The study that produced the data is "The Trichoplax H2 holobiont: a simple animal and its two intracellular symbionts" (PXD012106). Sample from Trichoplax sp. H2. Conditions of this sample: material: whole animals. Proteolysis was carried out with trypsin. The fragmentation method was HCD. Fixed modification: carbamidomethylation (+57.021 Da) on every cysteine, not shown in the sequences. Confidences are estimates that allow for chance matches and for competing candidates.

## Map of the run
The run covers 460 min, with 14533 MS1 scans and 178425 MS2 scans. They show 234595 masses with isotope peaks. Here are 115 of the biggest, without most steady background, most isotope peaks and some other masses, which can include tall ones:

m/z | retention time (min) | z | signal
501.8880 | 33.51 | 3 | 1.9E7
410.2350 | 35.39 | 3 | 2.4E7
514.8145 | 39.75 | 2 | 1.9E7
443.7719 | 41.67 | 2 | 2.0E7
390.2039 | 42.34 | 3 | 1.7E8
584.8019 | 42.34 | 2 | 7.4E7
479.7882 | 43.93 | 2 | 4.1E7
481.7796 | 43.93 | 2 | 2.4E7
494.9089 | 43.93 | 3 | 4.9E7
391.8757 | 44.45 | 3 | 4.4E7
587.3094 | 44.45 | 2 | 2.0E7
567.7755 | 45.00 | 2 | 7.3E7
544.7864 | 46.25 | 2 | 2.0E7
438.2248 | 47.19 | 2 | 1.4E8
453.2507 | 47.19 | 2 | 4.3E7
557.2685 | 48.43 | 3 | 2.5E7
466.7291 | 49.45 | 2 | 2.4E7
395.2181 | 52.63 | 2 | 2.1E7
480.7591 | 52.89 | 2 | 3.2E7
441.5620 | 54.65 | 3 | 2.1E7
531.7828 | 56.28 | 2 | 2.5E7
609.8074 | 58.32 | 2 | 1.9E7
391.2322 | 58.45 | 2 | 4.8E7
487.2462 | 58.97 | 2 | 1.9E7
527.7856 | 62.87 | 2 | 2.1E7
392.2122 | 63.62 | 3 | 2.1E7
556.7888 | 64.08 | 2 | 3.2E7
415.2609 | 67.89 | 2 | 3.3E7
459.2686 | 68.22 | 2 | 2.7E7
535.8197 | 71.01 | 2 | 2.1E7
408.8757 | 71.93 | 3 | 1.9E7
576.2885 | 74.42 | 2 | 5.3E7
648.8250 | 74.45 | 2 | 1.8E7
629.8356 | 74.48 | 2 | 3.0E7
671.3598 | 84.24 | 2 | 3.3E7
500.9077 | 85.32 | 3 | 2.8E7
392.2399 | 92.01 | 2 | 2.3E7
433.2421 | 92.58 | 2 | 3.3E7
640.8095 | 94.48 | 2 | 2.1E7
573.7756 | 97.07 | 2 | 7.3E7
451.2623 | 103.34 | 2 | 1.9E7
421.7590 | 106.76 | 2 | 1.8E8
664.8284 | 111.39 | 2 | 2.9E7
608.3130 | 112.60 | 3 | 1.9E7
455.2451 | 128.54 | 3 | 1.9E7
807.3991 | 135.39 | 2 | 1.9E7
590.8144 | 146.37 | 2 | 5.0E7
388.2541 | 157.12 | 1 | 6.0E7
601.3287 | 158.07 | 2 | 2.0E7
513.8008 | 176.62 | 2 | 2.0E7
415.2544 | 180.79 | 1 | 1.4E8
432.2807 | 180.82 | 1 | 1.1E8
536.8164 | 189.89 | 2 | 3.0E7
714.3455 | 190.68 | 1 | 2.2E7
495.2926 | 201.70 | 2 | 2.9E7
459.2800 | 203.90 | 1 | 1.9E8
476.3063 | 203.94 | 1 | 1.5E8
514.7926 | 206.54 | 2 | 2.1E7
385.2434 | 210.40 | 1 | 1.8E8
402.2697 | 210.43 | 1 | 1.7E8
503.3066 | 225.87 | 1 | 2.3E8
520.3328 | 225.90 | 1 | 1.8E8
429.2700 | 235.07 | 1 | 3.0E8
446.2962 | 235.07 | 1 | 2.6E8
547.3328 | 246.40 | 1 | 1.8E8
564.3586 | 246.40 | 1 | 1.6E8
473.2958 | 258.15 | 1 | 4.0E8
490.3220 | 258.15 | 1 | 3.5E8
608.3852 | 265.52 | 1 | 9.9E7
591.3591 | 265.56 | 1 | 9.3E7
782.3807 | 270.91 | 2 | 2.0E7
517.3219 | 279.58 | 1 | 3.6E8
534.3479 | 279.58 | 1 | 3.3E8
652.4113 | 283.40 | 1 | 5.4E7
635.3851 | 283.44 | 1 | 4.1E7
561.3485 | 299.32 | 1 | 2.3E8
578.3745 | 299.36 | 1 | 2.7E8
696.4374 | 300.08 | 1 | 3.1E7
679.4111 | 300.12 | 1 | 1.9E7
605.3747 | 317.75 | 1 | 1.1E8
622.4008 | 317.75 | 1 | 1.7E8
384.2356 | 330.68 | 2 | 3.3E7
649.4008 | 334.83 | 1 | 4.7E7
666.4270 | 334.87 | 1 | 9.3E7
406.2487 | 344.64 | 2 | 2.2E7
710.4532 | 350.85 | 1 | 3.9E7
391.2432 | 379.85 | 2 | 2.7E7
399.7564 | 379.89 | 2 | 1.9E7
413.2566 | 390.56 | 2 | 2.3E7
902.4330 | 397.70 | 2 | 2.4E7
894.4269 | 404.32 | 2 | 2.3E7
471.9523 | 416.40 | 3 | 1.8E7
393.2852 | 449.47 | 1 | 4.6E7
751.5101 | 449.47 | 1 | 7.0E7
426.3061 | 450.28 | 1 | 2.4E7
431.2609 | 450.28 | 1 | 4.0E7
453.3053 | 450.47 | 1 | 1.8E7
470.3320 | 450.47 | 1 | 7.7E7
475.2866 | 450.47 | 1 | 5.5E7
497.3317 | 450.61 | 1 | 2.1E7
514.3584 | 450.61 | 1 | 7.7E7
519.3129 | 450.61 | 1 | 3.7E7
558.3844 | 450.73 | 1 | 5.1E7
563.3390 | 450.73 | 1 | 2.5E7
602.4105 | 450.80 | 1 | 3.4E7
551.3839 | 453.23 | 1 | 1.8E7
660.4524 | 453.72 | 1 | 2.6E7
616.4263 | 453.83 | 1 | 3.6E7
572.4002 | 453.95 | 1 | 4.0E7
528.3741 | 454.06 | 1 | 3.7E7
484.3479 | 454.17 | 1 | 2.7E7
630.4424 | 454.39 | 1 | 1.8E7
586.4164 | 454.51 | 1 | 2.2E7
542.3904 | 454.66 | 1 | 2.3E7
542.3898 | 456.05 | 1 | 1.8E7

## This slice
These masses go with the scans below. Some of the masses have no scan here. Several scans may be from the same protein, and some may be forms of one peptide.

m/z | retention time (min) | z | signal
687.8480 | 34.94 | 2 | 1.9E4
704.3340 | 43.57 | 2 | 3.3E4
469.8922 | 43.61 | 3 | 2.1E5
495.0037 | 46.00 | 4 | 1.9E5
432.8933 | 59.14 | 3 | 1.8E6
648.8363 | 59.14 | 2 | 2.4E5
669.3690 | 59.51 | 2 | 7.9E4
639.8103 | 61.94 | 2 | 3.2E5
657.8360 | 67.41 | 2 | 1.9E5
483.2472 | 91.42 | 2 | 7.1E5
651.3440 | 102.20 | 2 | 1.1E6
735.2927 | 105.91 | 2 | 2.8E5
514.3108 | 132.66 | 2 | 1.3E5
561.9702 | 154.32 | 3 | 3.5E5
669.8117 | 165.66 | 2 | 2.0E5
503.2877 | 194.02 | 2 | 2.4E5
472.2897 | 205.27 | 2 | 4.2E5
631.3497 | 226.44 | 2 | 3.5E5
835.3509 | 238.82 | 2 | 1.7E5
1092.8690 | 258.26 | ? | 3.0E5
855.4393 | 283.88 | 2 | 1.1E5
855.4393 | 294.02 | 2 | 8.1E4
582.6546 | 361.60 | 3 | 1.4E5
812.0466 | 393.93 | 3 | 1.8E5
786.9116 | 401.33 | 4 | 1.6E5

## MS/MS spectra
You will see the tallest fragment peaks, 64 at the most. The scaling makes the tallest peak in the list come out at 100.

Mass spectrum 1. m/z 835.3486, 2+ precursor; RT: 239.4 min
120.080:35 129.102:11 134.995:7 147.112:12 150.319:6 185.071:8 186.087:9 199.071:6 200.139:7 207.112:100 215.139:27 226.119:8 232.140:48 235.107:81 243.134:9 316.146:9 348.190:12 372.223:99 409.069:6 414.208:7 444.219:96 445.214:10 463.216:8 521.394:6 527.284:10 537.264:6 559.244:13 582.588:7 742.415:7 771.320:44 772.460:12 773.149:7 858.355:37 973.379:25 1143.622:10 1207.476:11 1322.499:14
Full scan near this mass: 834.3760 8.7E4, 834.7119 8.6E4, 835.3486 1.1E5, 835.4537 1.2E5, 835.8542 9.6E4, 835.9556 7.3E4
Best candidate: SFLDSFDSPDDPDGR
Confidence: 99%
Source protein: EF-hand domain-containing protein (TRIADDRAFT_28500, B3S3S6, Trichoplax adhaerens)
Peak labels:
* 120.080 = imm. F
* 207.112 = a2
* 232.140 = y2
* 235.107 = b2
* 316.146 = internal LDS
* 348.190 = b3
* 444.219 = y4
* 445.214 = b4-18
* 463.216 = b4
* 559.244 = y5
* 771.320 = y7
* 858.355 = y8
* 973.379 = y9
* 1207.476 = y11
* 1322.499 = y12

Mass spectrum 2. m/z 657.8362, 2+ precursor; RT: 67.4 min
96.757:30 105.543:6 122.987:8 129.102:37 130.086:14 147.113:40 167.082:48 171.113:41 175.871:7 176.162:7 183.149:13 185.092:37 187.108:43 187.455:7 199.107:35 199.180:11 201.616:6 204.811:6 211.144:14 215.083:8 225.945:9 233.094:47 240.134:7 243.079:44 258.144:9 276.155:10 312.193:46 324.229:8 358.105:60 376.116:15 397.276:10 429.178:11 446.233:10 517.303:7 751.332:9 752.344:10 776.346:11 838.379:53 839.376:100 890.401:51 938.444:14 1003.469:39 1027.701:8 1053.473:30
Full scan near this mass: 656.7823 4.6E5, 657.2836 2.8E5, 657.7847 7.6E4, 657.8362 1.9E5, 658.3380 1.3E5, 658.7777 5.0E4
Best candidate: TPLLNNSEGNQK
Confidence: 99%
Source protein: Uncharacterized protein (TRIADDRAFT_55312, B3RUJ6, Trichoplax adhaerens)
Peak labels:
* 129.102 = y1-18
* 130.086 = y1-17
* 147.113 = y1
* 171.113 = a2
* 199.107 = b2
* 258.144 = y2-17
* 312.193 = b3
* 324.229 = internal PLL
* 446.233 = y4
* 776.346 = y7
* 890.401 = y8
* 1003.469 = y9

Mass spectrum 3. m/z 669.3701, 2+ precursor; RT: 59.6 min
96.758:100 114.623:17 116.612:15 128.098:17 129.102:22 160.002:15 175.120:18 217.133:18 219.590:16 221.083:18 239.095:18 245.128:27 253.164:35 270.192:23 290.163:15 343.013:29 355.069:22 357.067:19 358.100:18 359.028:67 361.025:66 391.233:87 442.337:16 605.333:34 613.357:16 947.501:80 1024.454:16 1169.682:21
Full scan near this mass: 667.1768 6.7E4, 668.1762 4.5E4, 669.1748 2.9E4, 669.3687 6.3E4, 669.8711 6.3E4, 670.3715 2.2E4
Best candidate: none found

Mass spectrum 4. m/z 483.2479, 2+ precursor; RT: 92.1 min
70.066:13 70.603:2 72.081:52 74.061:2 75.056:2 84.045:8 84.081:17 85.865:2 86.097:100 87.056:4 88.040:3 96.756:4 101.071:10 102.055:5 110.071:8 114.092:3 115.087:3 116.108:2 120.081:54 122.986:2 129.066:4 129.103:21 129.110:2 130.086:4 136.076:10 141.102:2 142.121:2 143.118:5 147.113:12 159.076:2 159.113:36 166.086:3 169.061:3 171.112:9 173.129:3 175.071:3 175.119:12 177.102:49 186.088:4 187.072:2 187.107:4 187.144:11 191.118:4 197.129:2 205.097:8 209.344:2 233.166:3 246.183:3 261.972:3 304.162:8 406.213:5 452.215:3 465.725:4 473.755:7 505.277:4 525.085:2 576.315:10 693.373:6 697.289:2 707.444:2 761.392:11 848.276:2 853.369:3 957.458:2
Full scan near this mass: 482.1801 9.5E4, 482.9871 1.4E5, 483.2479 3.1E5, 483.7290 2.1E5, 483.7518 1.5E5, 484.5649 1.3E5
Best candidate: GFGQAVCVK
Confidence: 99%
Source protein: Sepiapterin reductase (TRIADDRAFT_58441, B3S2B2, Trichoplax adhaerens)
Peak labels:
* 72.081 = imm. V
* 84.045 = imm. Q-17
* 84.081 = imm. K-17
* 101.071 = imm. Q
* 120.081 = imm. F
* 129.103 = y1-18
* 130.086 = y1-17
* 147.113 = y1
* 177.102 = a2
* 205.097 = b2
* 246.183 = y2
* 406.213 = y3
* 505.277 = y4
* 576.315 = y5
* 761.392 = y7

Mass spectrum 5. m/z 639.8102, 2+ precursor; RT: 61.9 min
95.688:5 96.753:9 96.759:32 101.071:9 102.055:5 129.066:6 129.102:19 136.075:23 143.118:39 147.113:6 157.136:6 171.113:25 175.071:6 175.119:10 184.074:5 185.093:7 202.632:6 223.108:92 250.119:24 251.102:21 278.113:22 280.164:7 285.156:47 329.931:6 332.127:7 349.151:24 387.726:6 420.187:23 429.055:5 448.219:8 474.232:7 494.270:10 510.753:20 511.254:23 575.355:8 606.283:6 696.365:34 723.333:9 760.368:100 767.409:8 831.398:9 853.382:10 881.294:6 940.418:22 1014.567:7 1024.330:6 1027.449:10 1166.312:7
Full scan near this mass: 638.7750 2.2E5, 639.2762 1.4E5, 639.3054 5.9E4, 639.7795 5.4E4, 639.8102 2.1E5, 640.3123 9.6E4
Best candidate: AVNYAPGPM[Oxidation]NTK
Confidence: 99%
Source protein: Sepiapterin reductase (TRIADDRAFT_58441, B3S2B2, Trichoplax adhaerens)
Peak labels:
* 129.102 = y1-18
* 136.075 = imm. Y
* 143.118 = a2
* 147.113 = y1
* 171.113 = b2
* 285.156 = b3
* 349.151 = internal NYA
* 448.219 = b4
* 696.365 = y7-64
* 760.368 = y7
* 767.409 = y8-64
* 831.398 = y8

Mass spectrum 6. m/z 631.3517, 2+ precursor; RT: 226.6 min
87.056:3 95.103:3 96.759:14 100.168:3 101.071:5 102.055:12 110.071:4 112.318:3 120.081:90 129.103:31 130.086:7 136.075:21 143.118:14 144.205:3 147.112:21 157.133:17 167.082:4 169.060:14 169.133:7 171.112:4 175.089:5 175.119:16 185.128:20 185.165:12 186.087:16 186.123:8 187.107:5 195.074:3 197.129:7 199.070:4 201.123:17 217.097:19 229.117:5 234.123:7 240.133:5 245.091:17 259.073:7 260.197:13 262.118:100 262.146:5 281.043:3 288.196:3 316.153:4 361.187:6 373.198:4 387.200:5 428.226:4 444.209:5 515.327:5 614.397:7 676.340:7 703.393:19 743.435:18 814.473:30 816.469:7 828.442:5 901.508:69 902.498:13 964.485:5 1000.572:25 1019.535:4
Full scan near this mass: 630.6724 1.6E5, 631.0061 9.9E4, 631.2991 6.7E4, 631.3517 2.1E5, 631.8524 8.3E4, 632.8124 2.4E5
Best candidate: FNVSAEVINLR
Confidence: 99%
Source protein: Pyruvate dehydrogenase E1 component subunit beta (TRIADDRAFT_37016, B3RI95, Trichoplax adhaerens)
Peak labels:
* 87.056 = imm. N
* 102.055 = imm. E
* 120.081 = imm. F
* 175.119 = y1
* 187.107 = internal VS
* 201.123 = internal EV-28
* 229.117 = internal EV
* 234.123 = a2
* 245.091 = b2-17
* 262.118 = b2
* 361.187 = b3
* 515.327 = y4
* 614.397 = y5
* 743.435 = y6
* 814.473 = y7
* 901.508 = y8
* 1000.572 = y9

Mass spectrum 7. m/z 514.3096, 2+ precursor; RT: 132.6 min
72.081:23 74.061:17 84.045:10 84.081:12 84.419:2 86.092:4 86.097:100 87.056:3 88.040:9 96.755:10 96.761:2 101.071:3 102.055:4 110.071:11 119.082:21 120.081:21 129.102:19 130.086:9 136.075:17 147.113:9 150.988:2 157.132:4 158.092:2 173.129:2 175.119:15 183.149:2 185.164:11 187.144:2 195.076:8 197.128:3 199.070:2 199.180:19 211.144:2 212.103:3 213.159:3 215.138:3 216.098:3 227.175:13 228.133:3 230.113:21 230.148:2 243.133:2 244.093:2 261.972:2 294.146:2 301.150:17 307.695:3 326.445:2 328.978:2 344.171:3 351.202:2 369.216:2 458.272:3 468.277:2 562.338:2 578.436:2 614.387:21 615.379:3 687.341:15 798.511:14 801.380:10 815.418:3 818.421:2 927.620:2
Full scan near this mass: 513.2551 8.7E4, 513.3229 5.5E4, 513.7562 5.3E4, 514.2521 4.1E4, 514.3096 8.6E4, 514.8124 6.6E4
Best candidate: TQAIPLSAVK
Confidence: 90%
Source protein: EF-hand domain-containing protein (TRIADDRAFT_54774, B3RSY7, Trichoplax adhaerens)
Peak labels:
* 72.081 = imm. V
* 74.061 = a1
* 84.045 = imm. Q-17
* 84.081 = imm. K-17
* 86.097 = imm. L/I
* 101.071 = imm. Q
* 129.102 = y1-18
* 130.086 = y1-17
* 147.113 = y1
* 183.149 = internal IP-28
* 211.144 = internal IP
* 212.103 = b2-18
* 230.113 = b2
* 301.150 = b3
* 307.695 = y6^2+
* 369.216 = internal PLSA
* 614.387 = y6
* 798.511 = y8

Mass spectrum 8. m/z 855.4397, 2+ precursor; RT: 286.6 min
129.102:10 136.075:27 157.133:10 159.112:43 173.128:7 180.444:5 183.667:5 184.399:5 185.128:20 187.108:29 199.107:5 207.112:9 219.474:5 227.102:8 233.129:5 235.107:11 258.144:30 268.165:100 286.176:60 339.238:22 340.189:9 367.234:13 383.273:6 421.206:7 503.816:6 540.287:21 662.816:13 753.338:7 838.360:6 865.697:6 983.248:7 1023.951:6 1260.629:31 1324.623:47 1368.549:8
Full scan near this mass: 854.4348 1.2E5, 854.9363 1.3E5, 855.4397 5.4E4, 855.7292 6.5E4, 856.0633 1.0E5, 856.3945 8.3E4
Best candidate: KEKPMEQPFEYRK
Confidence: 50%
Other contenders: none of these (prob. 50%)
Source protein: Uncharacterized protein (TRIADDRAFT_12205, B3RSP3, Trichoplax adhaerens), if the peptide is right
Peak labels:
* 129.102 = y1-18
* 136.075 = imm. Y
* 258.144 = b2
* 662.816 = y10^2+
* 1324.623 = y10

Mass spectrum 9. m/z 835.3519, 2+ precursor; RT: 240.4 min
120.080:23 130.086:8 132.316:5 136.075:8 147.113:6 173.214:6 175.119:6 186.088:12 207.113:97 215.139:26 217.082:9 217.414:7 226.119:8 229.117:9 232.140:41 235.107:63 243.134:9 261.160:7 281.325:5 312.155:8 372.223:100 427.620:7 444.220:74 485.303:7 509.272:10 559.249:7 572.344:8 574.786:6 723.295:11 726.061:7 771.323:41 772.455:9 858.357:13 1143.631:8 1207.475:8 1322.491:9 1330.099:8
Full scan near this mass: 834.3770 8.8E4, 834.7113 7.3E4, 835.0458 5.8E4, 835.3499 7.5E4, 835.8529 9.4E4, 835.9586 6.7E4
Same precursor as scan 1. The peaks in common include scan 1's b2, y2, y4, y5, y7, y8 and y11.
Best candidate: SFLDSFDSPDDPDGR
Confidence: 99%
Source protein: EF-hand domain-containing protein (TRIADDRAFT_28500, B3S3S6, Trichoplax adhaerens)
Peak labels:
* 120.080 = imm. F
* 175.119 = y1
* 207.113 = a2
* 229.117 = internal LD
* 232.140 = y2
* 235.107 = b2
* 261.160 = internal FL
* 444.220 = y4
* 559.249 = y5
* 771.323 = y7
* 858.357 = y8
* 1207.475 = y11

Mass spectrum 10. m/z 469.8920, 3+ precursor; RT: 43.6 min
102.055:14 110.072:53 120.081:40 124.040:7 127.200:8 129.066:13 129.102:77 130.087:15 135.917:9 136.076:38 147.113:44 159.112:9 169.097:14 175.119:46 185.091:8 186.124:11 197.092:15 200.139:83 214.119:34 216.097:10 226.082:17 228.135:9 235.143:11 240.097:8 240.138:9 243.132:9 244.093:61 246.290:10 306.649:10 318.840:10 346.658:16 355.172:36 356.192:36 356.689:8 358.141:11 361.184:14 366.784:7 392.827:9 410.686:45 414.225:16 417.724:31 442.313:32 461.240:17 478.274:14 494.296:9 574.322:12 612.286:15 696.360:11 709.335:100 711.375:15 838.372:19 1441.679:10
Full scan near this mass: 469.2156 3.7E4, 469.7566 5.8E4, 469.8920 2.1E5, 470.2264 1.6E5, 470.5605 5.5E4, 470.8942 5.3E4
Best candidate: VNENIEPNHGER
Confidence: 99%
Source protein: Uncharacterized protein (TRIADDRAFT_55312, B3RUJ6, Trichoplax adhaerens)
Peak labels:
* 102.055 = imm. E
* 110.072 = imm. H
* 175.119 = y1
* 186.124 = a2
* 197.092 = b2-17
* 214.119 = b2
* 306.649 = y5^2+
* 346.658 = y6-17^2+
* 355.172 = y6^2+
* 361.184 = y3
* 410.686 = y7-18^2+
* 612.286 = y5
* 709.335 = y6
* 838.372 = y7

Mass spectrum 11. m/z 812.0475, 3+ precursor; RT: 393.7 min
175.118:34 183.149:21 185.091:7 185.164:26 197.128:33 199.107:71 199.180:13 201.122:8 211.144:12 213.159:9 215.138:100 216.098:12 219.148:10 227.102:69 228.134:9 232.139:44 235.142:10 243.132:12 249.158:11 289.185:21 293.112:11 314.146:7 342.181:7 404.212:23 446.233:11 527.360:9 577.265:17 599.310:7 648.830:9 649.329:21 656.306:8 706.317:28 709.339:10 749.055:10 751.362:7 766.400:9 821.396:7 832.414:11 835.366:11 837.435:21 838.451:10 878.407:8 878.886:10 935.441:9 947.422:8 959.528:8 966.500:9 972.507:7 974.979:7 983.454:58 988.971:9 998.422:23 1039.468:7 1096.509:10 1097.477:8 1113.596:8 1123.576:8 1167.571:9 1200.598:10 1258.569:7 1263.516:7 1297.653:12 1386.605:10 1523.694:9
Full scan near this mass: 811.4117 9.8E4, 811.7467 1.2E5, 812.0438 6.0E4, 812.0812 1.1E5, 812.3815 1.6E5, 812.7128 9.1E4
Best candidate: ELPEPLMTHEFYDEWIDAAK
Confidence: 90%
Source protein: Rho-GAP domain-containing protein (TRIADDRAFT_52954, B3RMW8, Trichoplax adhaerens)
Peak labels:
* 201.122 = y2-17
* 215.138 = a2
* 243.132 = b2
* 289.185 = y3
* 342.181 = internal PLM
* 404.212 = y4
* 832.414 = y7
* 983.454 = y16^2+
* 1039.468 = y17-17^2+
* 1096.509 = y18^2+
* 1386.605 = y11
* 1523.694 = y12

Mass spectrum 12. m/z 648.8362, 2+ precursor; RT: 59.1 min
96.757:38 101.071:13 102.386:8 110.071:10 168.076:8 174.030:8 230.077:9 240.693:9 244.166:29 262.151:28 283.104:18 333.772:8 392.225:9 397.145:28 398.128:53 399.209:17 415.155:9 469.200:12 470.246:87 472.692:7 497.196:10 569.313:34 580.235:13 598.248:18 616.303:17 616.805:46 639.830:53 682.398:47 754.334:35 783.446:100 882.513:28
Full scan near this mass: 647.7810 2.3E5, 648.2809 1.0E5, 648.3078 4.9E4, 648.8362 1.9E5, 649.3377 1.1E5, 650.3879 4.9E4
Best candidate: QGNDVTLVAHSR
Confidence: 99%
Source protein: Pyruvate dehydrogenase E1 component subunit beta (TRIADDRAFT_37016, B3RI95, Trichoplax adhaerens)
Peak labels:
* 101.071 = a1
* 110.071 = imm. H
* 168.076 = b2-18
* 230.077 = internal ND
* 262.151 = y2
* 283.104 = b3-17
* 392.225 = y7^2+
* 397.145 = b4-18
* 398.128 = b4-17
* 399.209 = y3
* 415.155 = b4
* 470.246 = y4
* 497.196 = b5-17
* 569.313 = y5
* 598.248 = b6-17
* 639.830 = parent-18^2+
* 682.398 = y6
* 783.446 = y7
* 882.513 = y8

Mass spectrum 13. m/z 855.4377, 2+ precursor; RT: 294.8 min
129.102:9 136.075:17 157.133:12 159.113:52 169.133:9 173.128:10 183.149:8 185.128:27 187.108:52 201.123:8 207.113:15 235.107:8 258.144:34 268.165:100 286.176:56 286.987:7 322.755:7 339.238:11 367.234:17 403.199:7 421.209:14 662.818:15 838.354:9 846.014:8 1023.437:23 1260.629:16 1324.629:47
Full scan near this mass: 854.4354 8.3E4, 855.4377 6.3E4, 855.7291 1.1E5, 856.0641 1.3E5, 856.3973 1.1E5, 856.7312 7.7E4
Best candidate: KEKPMEQPFEYRK
Confidence: 60%
Other contenders: none of these (prob. 40%)
Source protein: Uncharacterized protein (TRIADDRAFT_12205, B3RSP3, Trichoplax adhaerens), if the peptide is right
Peak labels:
* 129.102 = y1-18
* 136.075 = imm. Y
* 258.144 = b2
* 662.818 = y10^2+
* 1324.629 = y10

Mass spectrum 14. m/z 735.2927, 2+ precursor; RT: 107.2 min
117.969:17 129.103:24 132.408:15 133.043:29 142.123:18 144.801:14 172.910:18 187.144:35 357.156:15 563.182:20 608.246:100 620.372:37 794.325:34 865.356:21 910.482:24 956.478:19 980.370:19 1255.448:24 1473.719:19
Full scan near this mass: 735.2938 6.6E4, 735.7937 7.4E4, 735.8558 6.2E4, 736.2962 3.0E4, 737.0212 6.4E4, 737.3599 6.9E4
Best candidate: ITCDDAWGTCDR
Confidence: 90%
Source protein: Phospholipase A2 (TRIADDRAFT_63140, B3S7T4, Trichoplax adhaerens)
Peak labels:
* 133.043 = imm. C(cam)
* 187.144 = a2
* 357.156 = b3-18
* 608.246 = y5
* 794.325 = y6
* 865.356 = y7
* 1255.448 = y10

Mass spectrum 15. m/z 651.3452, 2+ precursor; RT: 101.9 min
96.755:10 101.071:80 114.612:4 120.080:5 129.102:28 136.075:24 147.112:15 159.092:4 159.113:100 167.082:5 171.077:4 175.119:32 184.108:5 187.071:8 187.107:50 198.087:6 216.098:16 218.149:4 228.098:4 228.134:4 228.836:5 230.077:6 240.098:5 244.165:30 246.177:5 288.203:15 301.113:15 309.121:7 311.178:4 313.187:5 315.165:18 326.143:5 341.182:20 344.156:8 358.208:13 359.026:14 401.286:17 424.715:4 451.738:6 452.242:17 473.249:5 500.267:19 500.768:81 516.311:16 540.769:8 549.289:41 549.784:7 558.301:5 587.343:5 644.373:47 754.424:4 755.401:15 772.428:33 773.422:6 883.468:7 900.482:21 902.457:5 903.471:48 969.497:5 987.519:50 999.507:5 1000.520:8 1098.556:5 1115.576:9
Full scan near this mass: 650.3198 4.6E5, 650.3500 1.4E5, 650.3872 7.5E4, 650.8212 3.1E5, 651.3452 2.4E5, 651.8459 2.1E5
Best candidate: SVQSQQGADLLR
Confidence: 99%
Source protein: Death domain-containing protein (TRIADDRAFT_61459, B3SB17, Trichoplax adhaerens)
Peak labels:
* 101.071 = imm. Q
* 159.113 = a2
* 175.119 = y1
* 187.071 = internal AD
* 187.107 = b2
* 198.087 = internal QS-18
* 216.098 = internal QS
* 228.134 = internal VQ
* 288.203 = y2
* 315.165 = b3
* 326.143 = internal QSQ-18
* 344.156 = internal QSQ
* 401.286 = y3
* 516.311 = y4
* 549.289 = y10-18^2+
* 549.784 = y10-17^2+
* 558.301 = y10^2+
* 587.343 = y5
* 644.373 = y6
* 754.424 = y7-18
* 755.401 = y7-17
* 772.428 = y7
* 883.468 = y8-17
* 900.482 = y8
* 969.497 = y9-18
* 987.519 = y9
* 1098.556 = y10-17
* 1115.576 = y10

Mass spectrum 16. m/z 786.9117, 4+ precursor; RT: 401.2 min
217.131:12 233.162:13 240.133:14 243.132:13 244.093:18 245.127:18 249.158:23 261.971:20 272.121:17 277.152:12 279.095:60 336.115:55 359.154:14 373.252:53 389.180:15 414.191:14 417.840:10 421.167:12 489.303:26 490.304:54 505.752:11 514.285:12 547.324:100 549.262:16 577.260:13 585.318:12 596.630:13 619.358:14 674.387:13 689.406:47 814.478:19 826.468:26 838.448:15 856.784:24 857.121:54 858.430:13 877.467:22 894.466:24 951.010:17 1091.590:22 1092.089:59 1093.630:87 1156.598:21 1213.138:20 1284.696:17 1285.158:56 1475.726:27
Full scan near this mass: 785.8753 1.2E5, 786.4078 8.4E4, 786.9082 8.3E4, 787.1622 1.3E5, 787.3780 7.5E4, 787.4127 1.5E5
Best candidate: AAYDGVGSIESILDERDFIPGIHSIAGTLK
Confidence: 90%
Source protein: Rho-GAP domain-containing protein (TRIADDRAFT_52954, B3RMW8, Trichoplax adhaerens)
Peak labels:
* 272.121 = internal DGV
* 336.115 = internal YDG
* 421.167 = b4
* 489.303 = y5
* 547.324 = y11^2+
* 549.262 = a6
* 577.260 = b6
* 585.318 = y16^3+
* 689.406 = y7
* 826.468 = y8
* 856.784 = y24^3+
* 857.121 = y24^3+ isotope
* 877.467 = y16^2+
* 1091.590 = y20^2+
* 1093.630 = y11
* 1284.696 = y24^2+

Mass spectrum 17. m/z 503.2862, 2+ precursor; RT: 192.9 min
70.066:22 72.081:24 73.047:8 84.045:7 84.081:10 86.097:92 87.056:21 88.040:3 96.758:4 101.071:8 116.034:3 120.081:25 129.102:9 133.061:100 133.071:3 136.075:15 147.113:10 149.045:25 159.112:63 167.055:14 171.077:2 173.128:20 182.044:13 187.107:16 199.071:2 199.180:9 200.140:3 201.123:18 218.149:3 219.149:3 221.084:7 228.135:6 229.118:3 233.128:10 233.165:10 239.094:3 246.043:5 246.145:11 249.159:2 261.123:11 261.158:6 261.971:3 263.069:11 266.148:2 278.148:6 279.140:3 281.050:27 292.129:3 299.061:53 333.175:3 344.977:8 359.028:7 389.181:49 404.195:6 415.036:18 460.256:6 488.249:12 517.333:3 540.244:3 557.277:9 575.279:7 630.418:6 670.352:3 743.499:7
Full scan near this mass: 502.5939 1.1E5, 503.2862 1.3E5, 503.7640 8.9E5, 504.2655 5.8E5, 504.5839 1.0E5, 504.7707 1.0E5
Best candidate: DM[Oxidation]LISVIAK
Confidence: 99%
Source protein: Sepiapterin reductase (TRIADDRAFT_58441, B3S2B2, Trichoplax adhaerens)
Peak labels:
* 72.081 = imm. V
* 84.081 = imm. K-17
* 86.097 = imm. L/I
* 88.040 = a1
* 129.102 = y1-18
* 147.113 = y1
* 199.071 = b2-64
* 200.140 = y2-18
* 201.123 = y2-17
* 218.149 = y2
* 263.069 = b2
* 517.333 = y5
* 630.418 = y6
* 743.499 = y7

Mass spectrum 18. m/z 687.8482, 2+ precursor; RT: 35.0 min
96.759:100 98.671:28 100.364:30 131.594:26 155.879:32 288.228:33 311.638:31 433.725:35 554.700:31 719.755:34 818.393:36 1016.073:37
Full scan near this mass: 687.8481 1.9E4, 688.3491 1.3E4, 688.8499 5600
Best candidate: ALRESDLGEAADK
Confidence: 55%
Other contenders: none of these (prob. 45%)
Source protein: Death domain-containing protein (TRIADDRAFT_61459, B3SB17, Trichoplax adhaerens), if the peptide is right
Peak labels:
* 818.393 = y8

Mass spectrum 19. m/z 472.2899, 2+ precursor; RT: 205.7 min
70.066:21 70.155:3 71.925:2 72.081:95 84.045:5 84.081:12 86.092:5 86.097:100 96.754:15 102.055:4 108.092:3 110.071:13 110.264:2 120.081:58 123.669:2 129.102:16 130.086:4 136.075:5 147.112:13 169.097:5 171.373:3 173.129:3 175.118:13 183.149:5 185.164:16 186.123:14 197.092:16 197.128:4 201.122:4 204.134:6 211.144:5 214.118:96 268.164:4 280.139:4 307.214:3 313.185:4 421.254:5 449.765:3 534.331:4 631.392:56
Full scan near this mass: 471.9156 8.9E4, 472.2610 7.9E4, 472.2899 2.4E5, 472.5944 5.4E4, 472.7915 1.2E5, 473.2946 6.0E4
Best candidate: VNVPIVFR
Confidence: 40%
Other contenders: none of these (prob. 60%)
Source protein: Pyruvate dehydrogenase E1 component subunit beta (TRIADDRAFT_37016, B3RI95, Trichoplax adhaerens), if the peptide is right
Peak labels:
* 70.066 = imm. P
* 72.081 = imm. V
* 86.097 = imm. L/I
* 120.081 = imm. F
* 175.118 = y1
* 183.149 = internal PI-28
* 186.123 = a2
* 197.092 = b2-17
* 197.128 = internal VP
* 211.144 = internal PI
* 214.118 = b2
* 313.185 = b3
* 421.254 = y3
* 631.392 = y5

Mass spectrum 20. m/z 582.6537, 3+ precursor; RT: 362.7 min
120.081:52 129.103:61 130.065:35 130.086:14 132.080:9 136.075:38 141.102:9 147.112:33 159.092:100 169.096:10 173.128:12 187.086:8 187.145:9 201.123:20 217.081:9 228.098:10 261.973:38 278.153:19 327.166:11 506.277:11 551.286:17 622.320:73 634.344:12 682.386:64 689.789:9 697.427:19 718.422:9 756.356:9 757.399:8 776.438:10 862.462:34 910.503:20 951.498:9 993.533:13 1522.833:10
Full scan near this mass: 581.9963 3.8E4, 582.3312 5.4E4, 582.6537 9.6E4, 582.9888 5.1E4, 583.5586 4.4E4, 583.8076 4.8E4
Best candidate: SIRPLDIDTIASSVMK
Confidence: 99%
Source protein: Pyruvate dehydrogenase E1 component subunit beta (TRIADDRAFT_37016, B3RI95, Trichoplax adhaerens)
Peak labels:
* 129.103 = y1-18
* 130.086 = y1-17
* 147.112 = y1
* 173.128 = a2
* 201.123 = b2
* 278.153 = y2
* 506.277 = b9^2+
* 551.286 = y5
* 622.320 = y6
* 682.386 = b6
* 910.503 = b8
* 993.533 = b9-18

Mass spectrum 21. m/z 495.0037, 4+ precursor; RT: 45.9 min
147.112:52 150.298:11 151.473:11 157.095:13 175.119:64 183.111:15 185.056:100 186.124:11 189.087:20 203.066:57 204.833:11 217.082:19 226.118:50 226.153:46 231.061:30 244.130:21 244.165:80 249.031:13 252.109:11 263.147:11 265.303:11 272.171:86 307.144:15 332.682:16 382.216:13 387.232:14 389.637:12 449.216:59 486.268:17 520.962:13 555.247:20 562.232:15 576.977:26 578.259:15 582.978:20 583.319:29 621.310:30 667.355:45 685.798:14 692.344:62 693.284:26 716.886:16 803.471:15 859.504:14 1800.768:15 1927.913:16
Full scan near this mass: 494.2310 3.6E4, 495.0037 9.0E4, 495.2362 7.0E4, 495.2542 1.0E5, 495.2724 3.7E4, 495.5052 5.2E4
Best candidate: not identified

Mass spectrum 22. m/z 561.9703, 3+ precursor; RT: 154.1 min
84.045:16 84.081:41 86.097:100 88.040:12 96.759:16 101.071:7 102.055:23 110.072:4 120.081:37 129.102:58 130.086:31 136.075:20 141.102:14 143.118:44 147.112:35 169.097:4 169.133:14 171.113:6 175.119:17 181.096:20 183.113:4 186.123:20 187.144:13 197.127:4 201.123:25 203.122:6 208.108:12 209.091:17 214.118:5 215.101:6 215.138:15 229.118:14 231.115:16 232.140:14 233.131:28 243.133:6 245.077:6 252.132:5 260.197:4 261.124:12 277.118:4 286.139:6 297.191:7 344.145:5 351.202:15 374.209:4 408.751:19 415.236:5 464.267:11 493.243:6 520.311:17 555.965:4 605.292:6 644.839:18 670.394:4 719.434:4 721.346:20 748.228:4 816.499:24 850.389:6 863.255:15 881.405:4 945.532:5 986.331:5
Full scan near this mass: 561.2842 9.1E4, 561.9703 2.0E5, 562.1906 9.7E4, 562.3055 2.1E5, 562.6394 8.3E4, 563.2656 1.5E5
Best candidate: QPAVDLDEPAKPYIK
Confidence: 99%
Source protein: Death domain-containing protein (TRIADDRAFT_61459, B3SB17, Trichoplax adhaerens)
Peak labels:
* 84.045 = imm. E-18
* 84.081 = imm. K-17
* 86.097 = imm. L/I
* 88.040 = imm. D
* 101.071 = a1
* 102.055 = imm. E
* 129.102 = y1-18
* 130.086 = y1-17
* 136.075 = imm. Y
* 147.112 = y1
* 208.108 = b2-18
* 209.091 = b2-17
* 260.197 = y2
* 286.139 = internal AVD
* 297.191 = internal PAK
* 344.145 = internal DLD
* 374.209 = internal PYI
* 408.751 = y7^2+
* 464.267 = y8-18^2+
* 493.243 = b5-18
* 520.311 = y4
* 555.965 = parent-18^3+
* 644.839 = y11^2+
* 670.394 = internal PAKPYI
* 719.434 = y6
* 721.346 = b7-18
* 816.499 = y7
* 850.389 = b8-18
* 945.532 = y8

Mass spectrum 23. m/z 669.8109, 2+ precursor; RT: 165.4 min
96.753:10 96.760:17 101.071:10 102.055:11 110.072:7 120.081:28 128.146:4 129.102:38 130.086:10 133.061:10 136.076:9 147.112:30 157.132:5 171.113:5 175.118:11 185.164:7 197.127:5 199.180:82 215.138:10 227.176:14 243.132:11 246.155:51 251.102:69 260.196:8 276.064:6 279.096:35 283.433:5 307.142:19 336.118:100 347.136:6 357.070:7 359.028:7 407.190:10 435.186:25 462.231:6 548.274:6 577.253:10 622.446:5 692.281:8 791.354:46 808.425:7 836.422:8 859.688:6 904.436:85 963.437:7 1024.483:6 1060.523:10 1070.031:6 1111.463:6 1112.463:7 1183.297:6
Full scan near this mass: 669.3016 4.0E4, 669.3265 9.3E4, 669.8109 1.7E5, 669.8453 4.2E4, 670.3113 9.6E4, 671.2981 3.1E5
Best candidate: DYGVIVDDTDAR
Confidence: 99%
Source protein: EF-hand domain-containing protein (TRIADDRAFT_28500, B3S3S6, Trichoplax adhaerens)
Peak labels:
* 136.076 = imm. Y
* 175.118 = y1
* 246.155 = y2
* 251.102 = a2
* 279.096 = b2
* 336.118 = b3
* 407.190 = a4
* 435.186 = b4
* 462.231 = y4
* 548.274 = b5
* 577.253 = y5
* 692.281 = y6
* 791.354 = y7
* 904.436 = y8
* 1060.523 = y10

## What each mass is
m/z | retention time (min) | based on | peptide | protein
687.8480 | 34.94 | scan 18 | ALRESDLGEAADK (uncertain) | Death domain-containing protein (B3SB17), if the peptide is right
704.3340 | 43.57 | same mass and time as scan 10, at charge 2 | VNENIEPNHGER | Uncharacterized protein (B3RUJ6)
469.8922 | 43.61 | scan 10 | VNENIEPNHGER | Uncharacterized protein (B3RUJ6)
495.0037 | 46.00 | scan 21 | unknown | -
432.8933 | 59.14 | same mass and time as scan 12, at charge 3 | QGNDVTLVAHSR | Pyruvate dehydrogenase E1 component subunit beta (B3RI95)
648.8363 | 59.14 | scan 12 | QGNDVTLVAHSR | Pyruvate dehydrogenase E1 component subunit beta (B3RI95)
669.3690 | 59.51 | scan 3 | unknown | -
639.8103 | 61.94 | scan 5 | AVNYAPGPM[Oxidation]NTK | Sepiapterin reductase (B3S2B2)
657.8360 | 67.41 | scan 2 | TPLLNNSEGNQK | Uncharacterized protein (B3RUJ6)
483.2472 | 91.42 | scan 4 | GFGQAVCVK | Sepiapterin reductase (B3S2B2)
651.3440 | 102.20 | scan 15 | SVQSQQGADLLR | Death domain-containing protein (B3SB17)
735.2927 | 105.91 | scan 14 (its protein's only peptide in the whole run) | ITCDDAWGTCDR | Phospholipase A2 (B3S7T4) (rests on one peptide)
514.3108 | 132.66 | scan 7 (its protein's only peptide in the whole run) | TQAIPLSAVK | EF-hand domain-containing protein (B3RSY7) (rests on one peptide)
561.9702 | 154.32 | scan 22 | QPAVDLDEPAKPYIK | Death domain-containing protein (B3SB17)
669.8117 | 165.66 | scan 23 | DYGVIVDDTDAR | EF-hand domain-containing protein (B3S3S6)
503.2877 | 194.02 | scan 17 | DM[Oxidation]LISVIAK | Sepiapterin reductase (B3S2B2)
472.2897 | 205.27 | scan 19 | VNVPIVFR (only a guess) | Pyruvate dehydrogenase E1 component subunit beta (B3RI95), if the peptide is right
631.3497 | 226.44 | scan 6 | FNVSAEVINLR | Pyruvate dehydrogenase E1 component subunit beta (B3RI95)
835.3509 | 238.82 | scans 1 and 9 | SFLDSFDSPDDPDGR | EF-hand domain-containing protein (B3S3S6)
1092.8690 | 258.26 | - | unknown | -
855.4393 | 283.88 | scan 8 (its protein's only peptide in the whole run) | KEKPMEQPFEYRK (only a guess) | Uncharacterized protein (B3RSP3), if the peptide is right (rests on one peptide)
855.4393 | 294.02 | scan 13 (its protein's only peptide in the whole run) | KEKPMEQPFEYRK (uncertain) | Uncharacterized protein (B3RSP3), if the peptide is right (rests on one peptide)
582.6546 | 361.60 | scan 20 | SIRPLDIDTIASSVMK | Pyruvate dehydrogenase E1 component subunit beta (B3RI95)
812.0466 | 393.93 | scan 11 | ELPEPLMTHEFYDEWIDAAK | Rho-GAP domain-containing protein (B3RMW8)
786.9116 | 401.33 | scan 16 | AAYDGVGSIESILDERDFIPGIHSIAGTLK | Rho-GAP domain-containing protein (B3RMW8)

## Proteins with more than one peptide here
- Scans 1, 9 and 23: 2 peptides of EF-hand domain-containing protein (TRIADDRAFT_28500, B3S3S6, Trichoplax adhaerens). These scans cover residues 70-81 and 161-175 of its 208 residues.
- Scans 2 and 10: 2 peptides of Uncharacterized protein (TRIADDRAFT_55312, B3RUJ6, Trichoplax adhaerens). These scans cover residues 532-555 of its 568 residues.
- Scans 4, 5 and 17: 3 peptides of Sepiapterin reductase (TRIADDRAFT_58441, B3S2B2, Trichoplax adhaerens). These scans cover residues 19-27, 179-187 and 194-205 of its 241 residues.
- Scans 6, 12 and 20: 3 peptides of Pyruvate dehydrogenase E1 component subunit beta (TRIADDRAFT_37016, B3RI95, Trichoplax adhaerens). These scans cover residues 191-202 and 218-244 of its 319 residues. Scan 19 may belong here too.
- Scans 11 and 16: 2 peptides of Rho-GAP domain-containing protein (TRIADDRAFT_52954, B3RMW8, Trichoplax adhaerens). These scans cover residues 296-325 and 330-349 of its 447 residues.
- Scans 15 and 22: 2 peptides of Death domain-containing protein (TRIADDRAFT_61459, B3SB17, Trichoplax adhaerens). These scans cover residues 81-92 and 119-133 of its 213 residues. Scan 18 may belong here too.